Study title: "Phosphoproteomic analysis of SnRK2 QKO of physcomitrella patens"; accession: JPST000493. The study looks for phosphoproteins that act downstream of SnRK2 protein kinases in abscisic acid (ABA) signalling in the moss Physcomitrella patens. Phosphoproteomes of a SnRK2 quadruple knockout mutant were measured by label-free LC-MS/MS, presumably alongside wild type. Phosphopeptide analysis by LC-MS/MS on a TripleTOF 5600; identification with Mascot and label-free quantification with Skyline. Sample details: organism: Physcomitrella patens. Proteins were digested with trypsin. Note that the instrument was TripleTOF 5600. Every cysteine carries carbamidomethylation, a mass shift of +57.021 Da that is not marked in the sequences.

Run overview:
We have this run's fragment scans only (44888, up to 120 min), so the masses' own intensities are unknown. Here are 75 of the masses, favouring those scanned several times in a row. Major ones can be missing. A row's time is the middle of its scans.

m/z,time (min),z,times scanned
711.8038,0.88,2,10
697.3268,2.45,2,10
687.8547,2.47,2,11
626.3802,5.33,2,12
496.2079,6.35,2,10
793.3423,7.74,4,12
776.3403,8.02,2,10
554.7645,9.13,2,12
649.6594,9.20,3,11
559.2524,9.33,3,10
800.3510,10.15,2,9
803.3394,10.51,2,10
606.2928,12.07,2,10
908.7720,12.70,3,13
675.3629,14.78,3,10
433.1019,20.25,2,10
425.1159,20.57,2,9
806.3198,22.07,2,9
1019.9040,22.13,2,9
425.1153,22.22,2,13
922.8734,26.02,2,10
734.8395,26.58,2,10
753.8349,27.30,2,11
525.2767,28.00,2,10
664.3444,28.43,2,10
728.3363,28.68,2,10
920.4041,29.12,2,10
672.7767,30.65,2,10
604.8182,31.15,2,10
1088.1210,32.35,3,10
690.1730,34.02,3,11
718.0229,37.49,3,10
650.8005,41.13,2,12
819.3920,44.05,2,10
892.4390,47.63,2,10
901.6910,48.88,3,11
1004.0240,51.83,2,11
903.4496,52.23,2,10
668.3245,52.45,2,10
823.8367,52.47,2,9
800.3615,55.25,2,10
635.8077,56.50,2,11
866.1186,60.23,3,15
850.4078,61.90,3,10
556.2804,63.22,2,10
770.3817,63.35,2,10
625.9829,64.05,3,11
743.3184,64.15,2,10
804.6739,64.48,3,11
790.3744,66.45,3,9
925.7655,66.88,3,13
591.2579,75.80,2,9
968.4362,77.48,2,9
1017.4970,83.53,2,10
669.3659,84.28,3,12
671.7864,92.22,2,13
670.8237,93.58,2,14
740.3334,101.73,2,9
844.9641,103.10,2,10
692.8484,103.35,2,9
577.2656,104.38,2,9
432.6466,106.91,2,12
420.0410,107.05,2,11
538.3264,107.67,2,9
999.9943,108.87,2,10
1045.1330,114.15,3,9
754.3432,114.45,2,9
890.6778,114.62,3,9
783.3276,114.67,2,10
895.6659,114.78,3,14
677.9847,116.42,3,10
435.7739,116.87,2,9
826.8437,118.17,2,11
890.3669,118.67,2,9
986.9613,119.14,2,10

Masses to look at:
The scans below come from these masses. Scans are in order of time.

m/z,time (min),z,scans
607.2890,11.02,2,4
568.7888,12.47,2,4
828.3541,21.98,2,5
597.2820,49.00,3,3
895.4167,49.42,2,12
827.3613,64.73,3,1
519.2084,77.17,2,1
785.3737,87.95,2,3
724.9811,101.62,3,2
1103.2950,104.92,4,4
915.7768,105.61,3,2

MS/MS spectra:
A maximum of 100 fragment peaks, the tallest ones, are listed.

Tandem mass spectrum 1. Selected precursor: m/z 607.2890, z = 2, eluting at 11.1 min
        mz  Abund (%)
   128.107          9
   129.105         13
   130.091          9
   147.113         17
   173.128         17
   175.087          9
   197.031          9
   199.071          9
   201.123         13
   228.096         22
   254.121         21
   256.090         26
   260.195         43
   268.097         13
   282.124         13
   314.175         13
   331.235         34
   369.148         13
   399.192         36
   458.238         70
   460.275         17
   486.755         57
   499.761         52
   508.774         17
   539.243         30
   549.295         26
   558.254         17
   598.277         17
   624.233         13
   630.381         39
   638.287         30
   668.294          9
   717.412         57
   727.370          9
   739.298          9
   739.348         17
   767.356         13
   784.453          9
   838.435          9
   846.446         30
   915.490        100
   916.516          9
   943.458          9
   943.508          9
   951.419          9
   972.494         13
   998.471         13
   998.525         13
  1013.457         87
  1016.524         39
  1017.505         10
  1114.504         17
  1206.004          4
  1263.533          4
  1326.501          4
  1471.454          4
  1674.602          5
Fragment annotation: 147.113 = y1; 260.195 = y2; 331.235 = y3; 460.275 = y4; 630.381 = y6; 717.412 = y7; 846.446 = y8; 1013.457 = y9; 1114.504 = y10; 201.123 = b2; 915.490 = y9-H3PO4; 458.238 = y9-H3PO4++; 1016.524 = y10-H3PO4; 508.774 = y10-H3PO4++; 399.192 = b4-H3PO4; 173.128 = a2; 598.277 = precursor-H2O++
Candidate: VTS[+79.9663]ESGLEALK
Match confidence: secure, 99%

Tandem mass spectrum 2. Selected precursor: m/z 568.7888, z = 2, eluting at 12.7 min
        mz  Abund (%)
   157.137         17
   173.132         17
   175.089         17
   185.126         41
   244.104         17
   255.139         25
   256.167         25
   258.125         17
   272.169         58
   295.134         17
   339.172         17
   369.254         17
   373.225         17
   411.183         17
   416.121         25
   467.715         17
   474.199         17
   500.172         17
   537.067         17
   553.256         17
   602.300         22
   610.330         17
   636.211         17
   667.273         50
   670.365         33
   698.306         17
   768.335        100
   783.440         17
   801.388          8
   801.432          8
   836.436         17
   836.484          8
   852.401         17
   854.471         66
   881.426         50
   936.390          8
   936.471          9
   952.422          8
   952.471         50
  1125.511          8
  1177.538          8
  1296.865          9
Fragment annotation: 272.169 = y2; 667.273 = y5; 768.335 = y6; 881.426 = y7; 185.126 = b2; 256.167 = b3; 369.254 = b4; 670.365 = y6-H3PO4; 783.440 = y7-H3PO4; 854.471 = y8-H3PO4; 467.715 = y8-H2O++; 157.137 = a2
Candidate: AIALTVDT[+79.9663]PR
Match confidence: probable, 90%
Alternatives: AIALT[+79.9663]VDTPR - outside chance, 10%
Same sequence; the site is what is uncertain.

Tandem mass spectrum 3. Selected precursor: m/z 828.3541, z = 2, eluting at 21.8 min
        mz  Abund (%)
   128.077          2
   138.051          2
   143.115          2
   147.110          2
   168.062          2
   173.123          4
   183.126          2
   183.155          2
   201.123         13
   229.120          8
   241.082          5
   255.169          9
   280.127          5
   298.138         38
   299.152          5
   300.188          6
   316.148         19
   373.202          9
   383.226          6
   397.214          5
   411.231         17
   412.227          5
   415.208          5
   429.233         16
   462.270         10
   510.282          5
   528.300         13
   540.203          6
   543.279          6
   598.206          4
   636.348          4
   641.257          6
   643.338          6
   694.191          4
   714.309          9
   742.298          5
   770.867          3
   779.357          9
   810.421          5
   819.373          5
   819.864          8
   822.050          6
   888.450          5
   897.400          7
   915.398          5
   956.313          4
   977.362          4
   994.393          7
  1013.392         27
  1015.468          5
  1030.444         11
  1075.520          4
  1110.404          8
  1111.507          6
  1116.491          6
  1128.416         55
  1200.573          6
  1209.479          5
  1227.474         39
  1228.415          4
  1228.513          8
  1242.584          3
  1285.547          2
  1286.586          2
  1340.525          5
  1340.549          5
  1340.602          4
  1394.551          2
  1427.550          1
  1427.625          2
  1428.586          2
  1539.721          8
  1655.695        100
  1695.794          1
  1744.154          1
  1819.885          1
Fragment annotation: 147.110 = y1; 373.202 = y3; 540.203 = y4; 641.257 = y5; 1013.392 = y9; 1128.416 = y10; 1227.474 = y11; 1340.549 = y12; 714.309 = y13++; 229.120 = b2; 316.148 = b3; 429.233 = b4; 528.300 = b5; 643.338 = b6; 1015.468 = b10; 1116.491 = b11; 543.279 = y5-H3PO4; 915.398 = y9-H3PO4; 1030.444 = y10-H3PO4; 1110.404 = y10-H2O; 1209.479 = y11-H2O; 1242.584 = y12-H3PO4; 298.138 = b3-H2O; 411.231 = b4-H2O; 201.123 = a2; 779.357 = precursor-H3PO4++; 1655.695 = precursor; 300.188 = int. SLV
Candidate: DLSLVDGEGETS[+79.9663]PEK
Match confidence: secure, 98%

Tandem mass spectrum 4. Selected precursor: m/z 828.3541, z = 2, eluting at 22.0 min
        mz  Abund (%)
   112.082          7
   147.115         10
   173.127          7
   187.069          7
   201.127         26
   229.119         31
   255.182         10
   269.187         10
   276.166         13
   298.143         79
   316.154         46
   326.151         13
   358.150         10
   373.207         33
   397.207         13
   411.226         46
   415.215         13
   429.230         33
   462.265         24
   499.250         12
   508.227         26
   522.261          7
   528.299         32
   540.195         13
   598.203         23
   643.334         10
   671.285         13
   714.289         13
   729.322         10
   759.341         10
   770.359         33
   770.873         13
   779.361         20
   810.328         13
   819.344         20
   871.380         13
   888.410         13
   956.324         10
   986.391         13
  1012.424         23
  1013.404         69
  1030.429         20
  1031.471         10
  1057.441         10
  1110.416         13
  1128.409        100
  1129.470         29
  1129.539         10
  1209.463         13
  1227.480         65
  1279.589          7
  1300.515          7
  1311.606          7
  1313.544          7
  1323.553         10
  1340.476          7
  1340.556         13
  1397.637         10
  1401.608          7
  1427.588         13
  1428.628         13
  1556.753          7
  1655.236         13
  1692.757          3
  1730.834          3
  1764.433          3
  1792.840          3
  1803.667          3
The same precursor as scan 3 and at about the same time. Shared peaks include that scan's b4, b5, b6, y1, y3, y10, y11 and y12.
Fragment annotation: 147.115 = y1; 373.207 = y3; 1128.409 = y10; 1227.480 = y11; 1340.556 = y12; 1427.588 = y13; 714.289 = y13++; 229.119 = b2; 316.154 = b3; 429.230 = b4; 528.299 = b5; 643.334 = b6; 1030.429 = y10-H3PO4; 1110.416 = y10-H2O; 1209.463 = y11-H2O; 1323.553 = y12-NH3; 298.143 = b3-H2O; 411.226 = b4-H2O; 201.127 = a2; 779.361 = precursor-H3PO4++; 819.344 = precursor-H2O++; 415.215 = int. SLVD
Candidate: DLSLVDGEGETS[+79.9663]PEK
Match confidence: probable, 95%
Alternatives: DLSLVDGEGET[+79.9663]SPEK - outside chance, 5%
Same sequence; the site is what is uncertain.

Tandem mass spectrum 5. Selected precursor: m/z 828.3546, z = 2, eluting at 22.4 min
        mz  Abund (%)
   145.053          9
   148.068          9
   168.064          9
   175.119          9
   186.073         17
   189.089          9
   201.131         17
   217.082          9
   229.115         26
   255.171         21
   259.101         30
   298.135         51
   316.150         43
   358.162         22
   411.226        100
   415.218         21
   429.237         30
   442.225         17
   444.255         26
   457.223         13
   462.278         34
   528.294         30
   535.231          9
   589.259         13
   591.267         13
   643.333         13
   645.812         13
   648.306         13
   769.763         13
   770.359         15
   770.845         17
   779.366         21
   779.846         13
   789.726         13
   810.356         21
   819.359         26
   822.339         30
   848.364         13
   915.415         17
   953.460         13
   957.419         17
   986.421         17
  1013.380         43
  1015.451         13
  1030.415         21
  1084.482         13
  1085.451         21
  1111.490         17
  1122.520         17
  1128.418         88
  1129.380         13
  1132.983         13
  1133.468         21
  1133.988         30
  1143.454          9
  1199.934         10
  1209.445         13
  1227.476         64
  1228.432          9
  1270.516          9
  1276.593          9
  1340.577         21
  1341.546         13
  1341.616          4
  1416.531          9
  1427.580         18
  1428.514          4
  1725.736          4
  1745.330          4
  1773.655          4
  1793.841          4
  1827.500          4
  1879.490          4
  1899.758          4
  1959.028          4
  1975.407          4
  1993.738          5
Same precursor as scan 3. Shared peaks include that scan's b4, b5, b6, b10, y9, y10, y11 and y12.
Fragment annotation: 1013.380 = y9; 1128.418 = y10; 1227.476 = y11; 1340.577 = y12; 1427.580 = y13; 770.845 = y14++; 229.115 = b2; 316.150 = b3; 429.237 = b4; 528.294 = b5; 643.333 = b6; 1015.451 = b10; 442.225 = y4-H3PO4; 915.415 = y9-H3PO4; 1030.415 = y10-H3PO4; 1209.445 = y11-H2O; 298.135 = b3-H2O; 411.226 = b4-H2O; 779.366 = precursor-H3PO4++; 819.359 = precursor-H2O++; 415.218 = int. SLVD
Candidate: DLSLVDGEGETS[+79.9663]PEK
Match confidence: probable, 95%

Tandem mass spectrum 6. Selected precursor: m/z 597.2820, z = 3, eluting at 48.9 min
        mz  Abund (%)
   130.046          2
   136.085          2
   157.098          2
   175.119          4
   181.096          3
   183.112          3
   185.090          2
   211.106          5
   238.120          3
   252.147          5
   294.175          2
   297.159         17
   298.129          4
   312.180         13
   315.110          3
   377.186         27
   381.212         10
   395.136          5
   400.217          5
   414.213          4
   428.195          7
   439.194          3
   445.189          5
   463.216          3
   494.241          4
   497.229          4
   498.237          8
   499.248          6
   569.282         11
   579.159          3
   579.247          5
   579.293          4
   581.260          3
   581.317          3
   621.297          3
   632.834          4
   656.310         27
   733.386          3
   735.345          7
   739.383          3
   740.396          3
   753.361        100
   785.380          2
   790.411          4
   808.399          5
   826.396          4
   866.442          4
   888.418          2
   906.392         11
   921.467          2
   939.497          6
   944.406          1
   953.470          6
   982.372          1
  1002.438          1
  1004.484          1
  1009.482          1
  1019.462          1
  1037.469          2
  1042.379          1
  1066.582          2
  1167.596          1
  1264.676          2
Fragment annotation: 175.119 = y1; 312.180 = y2; 498.237 = y4; 569.282 = y5; 656.310 = y6; 753.361 = y7; 377.186 = y7++; 866.442 = y8; 953.470 = y9; 1066.582 = y10; 1167.596 = y11; 1264.676 = y12; 632.834 = y12++; 395.136 = b3; 1037.469 = b9; 735.345 = y7-H2O; 211.106 = b2-NH3; 297.159 = b3-H3PO4; 428.195 = b4-H3PO4; 739.383 = b7-H3PO4; 906.392 = b8-H2O; 939.497 = b9-H3PO4; 1019.462 = b9-H2O; 1009.482 = a9; 157.098 = int. PS-CO; 185.090 = int. PS; 579.247 = int. PSAGEH
Candidate: LNS[+79.9663]MPTLSIPSAGEHR
Match confidence: secure, 99%

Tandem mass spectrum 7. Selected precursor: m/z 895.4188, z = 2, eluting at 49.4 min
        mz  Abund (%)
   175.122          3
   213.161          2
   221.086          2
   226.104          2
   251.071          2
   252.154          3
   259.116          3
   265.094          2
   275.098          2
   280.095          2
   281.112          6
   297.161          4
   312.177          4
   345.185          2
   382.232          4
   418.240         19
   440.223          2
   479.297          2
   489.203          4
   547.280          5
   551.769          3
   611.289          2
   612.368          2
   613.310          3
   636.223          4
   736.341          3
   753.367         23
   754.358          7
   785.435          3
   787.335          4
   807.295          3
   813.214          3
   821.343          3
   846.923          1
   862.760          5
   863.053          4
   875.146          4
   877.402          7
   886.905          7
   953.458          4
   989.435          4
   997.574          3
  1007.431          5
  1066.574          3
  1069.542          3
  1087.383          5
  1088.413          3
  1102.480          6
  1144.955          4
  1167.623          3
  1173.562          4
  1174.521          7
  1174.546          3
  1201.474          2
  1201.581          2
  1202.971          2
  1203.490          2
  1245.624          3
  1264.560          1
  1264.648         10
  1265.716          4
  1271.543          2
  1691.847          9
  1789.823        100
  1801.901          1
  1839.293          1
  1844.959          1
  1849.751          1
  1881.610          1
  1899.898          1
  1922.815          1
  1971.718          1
The same neutral mass as scan 6, at another charge. Recurring here: that scan's y1, y2, y7, y10, y11 and y12.
Fragment annotation: 175.122 = y1; 312.177 = y2; 753.367 = y7; 1066.574 = y10; 1167.623 = y11; 1264.648 = y12; 736.341 = y7-NH3; 297.161 = b3-H3PO4; 886.905 = precursor-NH3++
Candidate: LNS[+79.9663]MPTLSIPSAGEHR
Match confidence: probable, 90%

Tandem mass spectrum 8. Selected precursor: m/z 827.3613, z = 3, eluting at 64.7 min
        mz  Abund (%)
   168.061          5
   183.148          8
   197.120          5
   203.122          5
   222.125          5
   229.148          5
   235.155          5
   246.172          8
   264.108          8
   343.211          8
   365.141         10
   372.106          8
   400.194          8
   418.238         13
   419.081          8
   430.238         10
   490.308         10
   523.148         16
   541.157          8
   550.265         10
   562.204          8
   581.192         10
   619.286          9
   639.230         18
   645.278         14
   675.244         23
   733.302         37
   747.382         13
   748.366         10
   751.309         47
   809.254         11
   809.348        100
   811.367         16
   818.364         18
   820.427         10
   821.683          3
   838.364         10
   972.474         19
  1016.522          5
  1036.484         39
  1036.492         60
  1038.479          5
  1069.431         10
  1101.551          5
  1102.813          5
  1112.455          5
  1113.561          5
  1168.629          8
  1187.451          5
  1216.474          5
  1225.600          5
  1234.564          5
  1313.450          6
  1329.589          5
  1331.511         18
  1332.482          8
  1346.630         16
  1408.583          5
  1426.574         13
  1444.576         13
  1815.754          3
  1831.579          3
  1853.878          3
Fragment annotation: 343.211 = y3; 430.238 = y4; 811.367 = y7; 1036.484 = y9; 1216.474 = b11; 1331.511 = b12; 1444.576 = b13; 645.278 = b6-H3PO4; 1069.431 = b10-H2O; 1346.630 = b13-H3PO4; 1426.574 = b13-H2O; 1815.754 = b16-NH3; 821.683 = precursor-NH3+++
Candidate: S[+79.9663]PDTVYLSGSEDLPQYM[+15.9949]ASPAR
Match confidence: favoured, 80%
Alternatives: something unlisted - outside chance, 20%

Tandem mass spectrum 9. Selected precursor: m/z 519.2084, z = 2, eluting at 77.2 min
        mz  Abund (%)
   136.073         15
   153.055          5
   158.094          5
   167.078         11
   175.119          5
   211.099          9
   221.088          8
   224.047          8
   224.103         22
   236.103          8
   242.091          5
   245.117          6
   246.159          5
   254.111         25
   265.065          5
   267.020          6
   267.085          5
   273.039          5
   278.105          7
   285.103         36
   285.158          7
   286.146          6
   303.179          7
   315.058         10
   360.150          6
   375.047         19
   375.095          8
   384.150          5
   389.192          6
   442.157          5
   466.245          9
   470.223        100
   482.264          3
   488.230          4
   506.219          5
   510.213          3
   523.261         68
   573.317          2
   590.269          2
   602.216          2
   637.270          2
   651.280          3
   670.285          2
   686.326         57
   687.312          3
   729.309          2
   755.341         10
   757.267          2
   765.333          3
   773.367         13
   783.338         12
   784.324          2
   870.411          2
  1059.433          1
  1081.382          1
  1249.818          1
Fragment annotation: 175.119 = y1; 246.159 = y2; 303.179 = y3; 466.245 = y4; 523.261 = y5; 686.326 = y6; 773.367 = y7; 870.411 = y8; 158.094 = y1-NH3; 286.146 = y3-NH3; 755.341 = y7-H2O; 167.078 = b2-H3PO4; 254.111 = b3-H3PO4; 637.270 = b6-H3PO4; 765.333 = b8-H3PO4; 470.223 = precursor-H3PO4++; 510.213 = precursor-H2O++; 136.073 = immonium Y
Candidate: S[+79.9663]PSYGYGAR
Match confidence: secure, 99%

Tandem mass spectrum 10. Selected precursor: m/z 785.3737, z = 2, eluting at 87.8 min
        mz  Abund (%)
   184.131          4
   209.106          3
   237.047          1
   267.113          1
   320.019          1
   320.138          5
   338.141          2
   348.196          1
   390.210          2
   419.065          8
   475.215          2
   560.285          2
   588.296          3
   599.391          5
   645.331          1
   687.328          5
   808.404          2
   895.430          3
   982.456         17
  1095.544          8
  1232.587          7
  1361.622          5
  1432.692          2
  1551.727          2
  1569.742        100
Fragment annotation: 645.331 = y6; 808.404 = y7; 895.430 = y8; 1095.544 = y10; 1232.587 = y11; 1361.622 = y12; 1432.692 = y13; 209.106 = b2; 338.141 = b3; 588.296 = b5; 982.456 = b9; 320.138 = b3-H2O; 1569.742 = precursor
Candidate: HAEHISSYGLGNER
Match confidence: secure, 99%

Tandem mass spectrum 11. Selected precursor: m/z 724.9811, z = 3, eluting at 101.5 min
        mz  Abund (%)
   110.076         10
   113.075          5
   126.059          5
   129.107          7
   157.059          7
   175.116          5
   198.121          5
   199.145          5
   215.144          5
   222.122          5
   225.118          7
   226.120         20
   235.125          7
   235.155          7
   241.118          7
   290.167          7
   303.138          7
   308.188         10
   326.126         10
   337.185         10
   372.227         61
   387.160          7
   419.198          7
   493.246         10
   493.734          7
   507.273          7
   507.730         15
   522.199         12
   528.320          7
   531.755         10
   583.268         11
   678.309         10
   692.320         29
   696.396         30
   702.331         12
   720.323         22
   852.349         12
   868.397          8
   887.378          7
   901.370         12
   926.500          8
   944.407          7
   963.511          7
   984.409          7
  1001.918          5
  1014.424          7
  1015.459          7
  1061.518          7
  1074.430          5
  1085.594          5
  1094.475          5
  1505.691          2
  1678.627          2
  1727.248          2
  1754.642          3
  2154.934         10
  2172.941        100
Fragment annotation: 372.227 = y3; 528.320 = y5; 696.396 = y7; 1061.518 = y10; 1001.918 = y19++; 583.268 = b6; 720.323 = b7; 901.370 = b18++; 963.511 = y10-H3PO4; 678.309 = y14-H3PO4++; 852.349 = y16-H2O++; 290.167 = b3-H2O; 702.331 = b7-H2O; 507.730 = b11-H3PO4++; 692.320 = precursor-H3PO4+++; 2172.941 = precursor; 226.120 = int. PAG
Candidate: GLHSGMHPGS[+79.9663]APTS[+79.9663]PAGVPQK
Match confidence: favoured, 75%
Alternatives: GLHSGMHPGS[+79.9663]APT[+79.9663]SPAGVPQK - outside chance, 10%; GLHSGMHPGSAPT[+79.9663]S[+79.9663]PAGVPQK - outside chance, 5%
Same sequence; the site is what is uncertain.

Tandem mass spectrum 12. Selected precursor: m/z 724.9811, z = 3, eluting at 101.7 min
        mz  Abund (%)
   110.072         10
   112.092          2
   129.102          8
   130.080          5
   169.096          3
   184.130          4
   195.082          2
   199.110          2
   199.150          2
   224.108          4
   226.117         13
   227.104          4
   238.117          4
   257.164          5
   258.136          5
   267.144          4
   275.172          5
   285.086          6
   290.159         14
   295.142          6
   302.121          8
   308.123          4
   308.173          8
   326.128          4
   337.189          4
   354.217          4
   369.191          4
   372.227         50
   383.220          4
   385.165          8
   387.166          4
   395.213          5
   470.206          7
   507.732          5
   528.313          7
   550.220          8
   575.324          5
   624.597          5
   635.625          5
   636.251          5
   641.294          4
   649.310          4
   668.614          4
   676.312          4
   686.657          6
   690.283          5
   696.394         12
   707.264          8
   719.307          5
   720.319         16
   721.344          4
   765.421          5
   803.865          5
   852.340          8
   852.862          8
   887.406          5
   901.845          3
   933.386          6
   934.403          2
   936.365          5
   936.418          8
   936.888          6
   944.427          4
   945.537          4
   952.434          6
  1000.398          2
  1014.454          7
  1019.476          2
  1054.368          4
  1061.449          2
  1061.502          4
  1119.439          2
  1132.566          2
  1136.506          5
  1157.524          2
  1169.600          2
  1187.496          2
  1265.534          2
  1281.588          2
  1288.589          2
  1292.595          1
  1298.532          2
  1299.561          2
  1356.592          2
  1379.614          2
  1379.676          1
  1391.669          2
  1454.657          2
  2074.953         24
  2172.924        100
Fragment annotation: 275.172 = y2; 372.227 = y3; 528.313 = y5; 696.394 = y7; 1061.502 = y10; 1299.561 = y12; 933.386 = y18++; 308.173 = b3; 720.319 = b7; 129.102 = y1-H2O; 765.421 = y8-H3PO4; 383.220 = y8-H3PO4++; 852.340 = y16-H2O++; 852.862 = y16-NH3++; 290.159 = b3-H2O; 1014.454 = b11-H3PO4; 507.732 = b11-H3PO4++; 690.283 = b14-H3PO4++; 719.307 = precursor-NH3+++; 2172.924 = precursor; 226.117 = int. PAG; 326.128 = int. GMH; 110.072 = immonium H
Candidate: GLHSGMHPGS[+79.9663]APTS[+79.9663]PAGVPQK
Match confidence: probable, 90%

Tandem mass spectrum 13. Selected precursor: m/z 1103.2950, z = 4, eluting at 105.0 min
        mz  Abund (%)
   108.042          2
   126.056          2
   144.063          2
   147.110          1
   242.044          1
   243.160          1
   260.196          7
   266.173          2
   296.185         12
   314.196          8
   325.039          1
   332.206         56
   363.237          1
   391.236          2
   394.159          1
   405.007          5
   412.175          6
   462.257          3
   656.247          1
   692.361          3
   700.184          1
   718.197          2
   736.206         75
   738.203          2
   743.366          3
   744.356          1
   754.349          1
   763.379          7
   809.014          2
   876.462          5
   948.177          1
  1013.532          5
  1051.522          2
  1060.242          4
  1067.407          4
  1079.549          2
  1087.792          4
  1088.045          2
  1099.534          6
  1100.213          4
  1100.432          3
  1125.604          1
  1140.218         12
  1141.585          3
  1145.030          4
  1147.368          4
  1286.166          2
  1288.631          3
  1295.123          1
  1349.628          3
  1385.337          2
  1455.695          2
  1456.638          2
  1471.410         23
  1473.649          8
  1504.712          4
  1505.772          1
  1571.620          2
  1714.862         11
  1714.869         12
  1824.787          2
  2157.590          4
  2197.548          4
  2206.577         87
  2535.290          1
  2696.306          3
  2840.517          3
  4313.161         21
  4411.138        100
Fragment annotation: 147.110 = y1; 260.196 = y2; 462.257 = y4; 763.379 = y7; 876.462 = y8; 1013.532 = y9; 1141.585 = y10; 1288.631 = y11; 1504.712 = y13; 1714.862 = y15; 1571.620 = b14; 1824.787 = b16; 2696.306 = b25; 744.356 = y13-NH3++; 1473.649 = b14-H3PO4; 1145.030 = b21-NH3++
Candidate: NASTGETM[+15.9949]ETPLRS[+79.9663]PRPVPSTPPPVPISEFQHLATESDLK
Match confidence: outside chance, 30%
Alternatives: NASTGETM[+15.9949]ET[+79.9663]PLRSPRPVPSTPPPVPISEFQHLATESDLK - outside chance, 25%; NAS[+79.9663]TGETM[+15.9949]ETPLRSPRPVPSTPPPVPISEFQHLATESDLK - outside chance, 15%; NAST[+79.9663]GETM[+15.9949]ETPLRSPRPVPSTPPPVPISEFQHLATESDLK - outside chance, 5%; something unlisted - outside chance, 25%
Same sequence; the site is what is uncertain.

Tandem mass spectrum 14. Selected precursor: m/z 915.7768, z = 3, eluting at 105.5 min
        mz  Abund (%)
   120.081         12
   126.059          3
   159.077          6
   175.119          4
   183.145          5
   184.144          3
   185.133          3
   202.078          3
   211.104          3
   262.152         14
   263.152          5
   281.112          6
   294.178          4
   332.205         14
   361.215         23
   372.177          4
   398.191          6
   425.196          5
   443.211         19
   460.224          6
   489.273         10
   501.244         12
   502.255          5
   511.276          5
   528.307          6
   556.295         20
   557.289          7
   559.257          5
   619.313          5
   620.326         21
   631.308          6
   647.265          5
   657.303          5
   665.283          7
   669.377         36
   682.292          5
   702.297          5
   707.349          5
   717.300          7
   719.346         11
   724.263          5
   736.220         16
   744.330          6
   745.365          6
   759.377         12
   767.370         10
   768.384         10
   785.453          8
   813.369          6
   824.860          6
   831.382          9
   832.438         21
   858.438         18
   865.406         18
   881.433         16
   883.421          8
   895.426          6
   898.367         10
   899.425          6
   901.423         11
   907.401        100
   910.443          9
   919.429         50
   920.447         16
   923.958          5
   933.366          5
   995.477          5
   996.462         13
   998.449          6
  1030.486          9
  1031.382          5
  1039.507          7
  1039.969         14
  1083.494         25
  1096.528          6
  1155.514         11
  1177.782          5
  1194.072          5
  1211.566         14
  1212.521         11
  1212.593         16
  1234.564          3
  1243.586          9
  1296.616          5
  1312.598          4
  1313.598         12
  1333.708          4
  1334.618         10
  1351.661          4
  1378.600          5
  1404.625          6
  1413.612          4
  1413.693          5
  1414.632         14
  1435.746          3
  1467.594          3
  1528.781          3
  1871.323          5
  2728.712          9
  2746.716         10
Fragment annotation: 175.119 = y1; 262.152 = y2; 361.215 = y3; 489.273 = y4; 620.326 = y5; 996.462 = y8; 1083.494 = y9; 1211.566 = y11; 1312.598 = y12; 443.211 = b4; 556.295 = b5; 669.377 = b6; 832.438 = b7; 425.196 = b4-H2O; 372.177 = int. EEL; 120.081 = immonium F
Candidate: IAEELIYGTENVTTGASNDFMQVSR
Match confidence: probable, 95%

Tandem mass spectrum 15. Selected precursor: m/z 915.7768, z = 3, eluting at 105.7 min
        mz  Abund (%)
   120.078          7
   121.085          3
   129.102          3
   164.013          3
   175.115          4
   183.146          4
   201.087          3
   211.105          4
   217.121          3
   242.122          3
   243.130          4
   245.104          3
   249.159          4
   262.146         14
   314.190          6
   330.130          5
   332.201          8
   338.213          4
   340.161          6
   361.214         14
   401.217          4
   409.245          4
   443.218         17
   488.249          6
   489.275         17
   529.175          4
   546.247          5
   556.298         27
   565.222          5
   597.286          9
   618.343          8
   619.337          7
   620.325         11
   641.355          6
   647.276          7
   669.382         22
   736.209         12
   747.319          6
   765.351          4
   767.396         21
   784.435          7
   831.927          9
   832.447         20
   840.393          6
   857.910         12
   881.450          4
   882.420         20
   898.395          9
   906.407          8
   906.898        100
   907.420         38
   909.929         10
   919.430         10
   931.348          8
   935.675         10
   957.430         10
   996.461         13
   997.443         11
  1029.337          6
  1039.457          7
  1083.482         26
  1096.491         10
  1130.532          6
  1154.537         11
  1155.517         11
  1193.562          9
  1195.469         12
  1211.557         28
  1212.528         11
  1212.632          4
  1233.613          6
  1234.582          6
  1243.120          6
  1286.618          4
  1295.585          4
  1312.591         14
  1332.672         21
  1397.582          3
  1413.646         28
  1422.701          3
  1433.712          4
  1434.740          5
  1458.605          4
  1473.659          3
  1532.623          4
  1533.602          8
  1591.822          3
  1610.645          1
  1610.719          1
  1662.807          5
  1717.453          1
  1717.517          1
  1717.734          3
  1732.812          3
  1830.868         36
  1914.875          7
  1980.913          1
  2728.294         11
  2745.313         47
The same precursor as scan 14 and at about the same time. Shared peaks include scan 14's y2, y3, y4, y5, y8, y9, y11 and y12.
Fragment annotation: 262.146 = y2; 361.214 = y3; 489.275 = y4; 620.325 = y5; 767.396 = y6; 882.420 = y7; 996.461 = y8; 1083.482 = y9; 1154.537 = y10; 1211.557 = y11; 1312.591 = y12; 1413.646 = y13; 957.430 = y18++; 443.218 = b4; 556.298 = b5; 669.382 = b6; 832.447 = b7; 1233.613 = b11; 1332.672 = b12; 1433.712 = b13; 1662.807 = b16; 1295.585 = y12-NH3; 1732.812 = b17-NH3; 2745.313 = precursor; 330.130 = int. AEE; 120.078 = immonium F
Candidate: IAEELIYGTENVTTGASNDFMQVSR
Match confidence: secure, 99%

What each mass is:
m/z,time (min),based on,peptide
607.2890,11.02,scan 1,VTS[+79.9663]ESGLEALK
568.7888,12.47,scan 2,AIALTVDT[+79.9663]PR (site uncertain)
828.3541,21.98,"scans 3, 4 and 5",DLSLVDGEGETS[+79.9663]PEK
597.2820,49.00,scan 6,LNS[+79.9663]MPTLSIPSAGEHR
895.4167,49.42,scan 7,LNS[+79.9663]MPTLSIPSAGEHR
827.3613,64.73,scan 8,S[+79.9663]PDTVYLSGSEDLPQYM[+15.9949]ASPAR (uncertain)
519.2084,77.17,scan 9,S[+79.9663]PSYGYGAR
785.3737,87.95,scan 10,HAEHISSYGLGNER
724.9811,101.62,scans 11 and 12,GLHSGMHPGS[+79.9663]APTS[+79.9663]PAGVPQK
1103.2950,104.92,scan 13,NASTGETM[+15.9949]ETPLRS[+79.9663]PRPVPSTPPPVPISEFQHLATESDLK (only a guess)
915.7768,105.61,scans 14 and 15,IAEELIYGTENVTTGASNDFMQVSR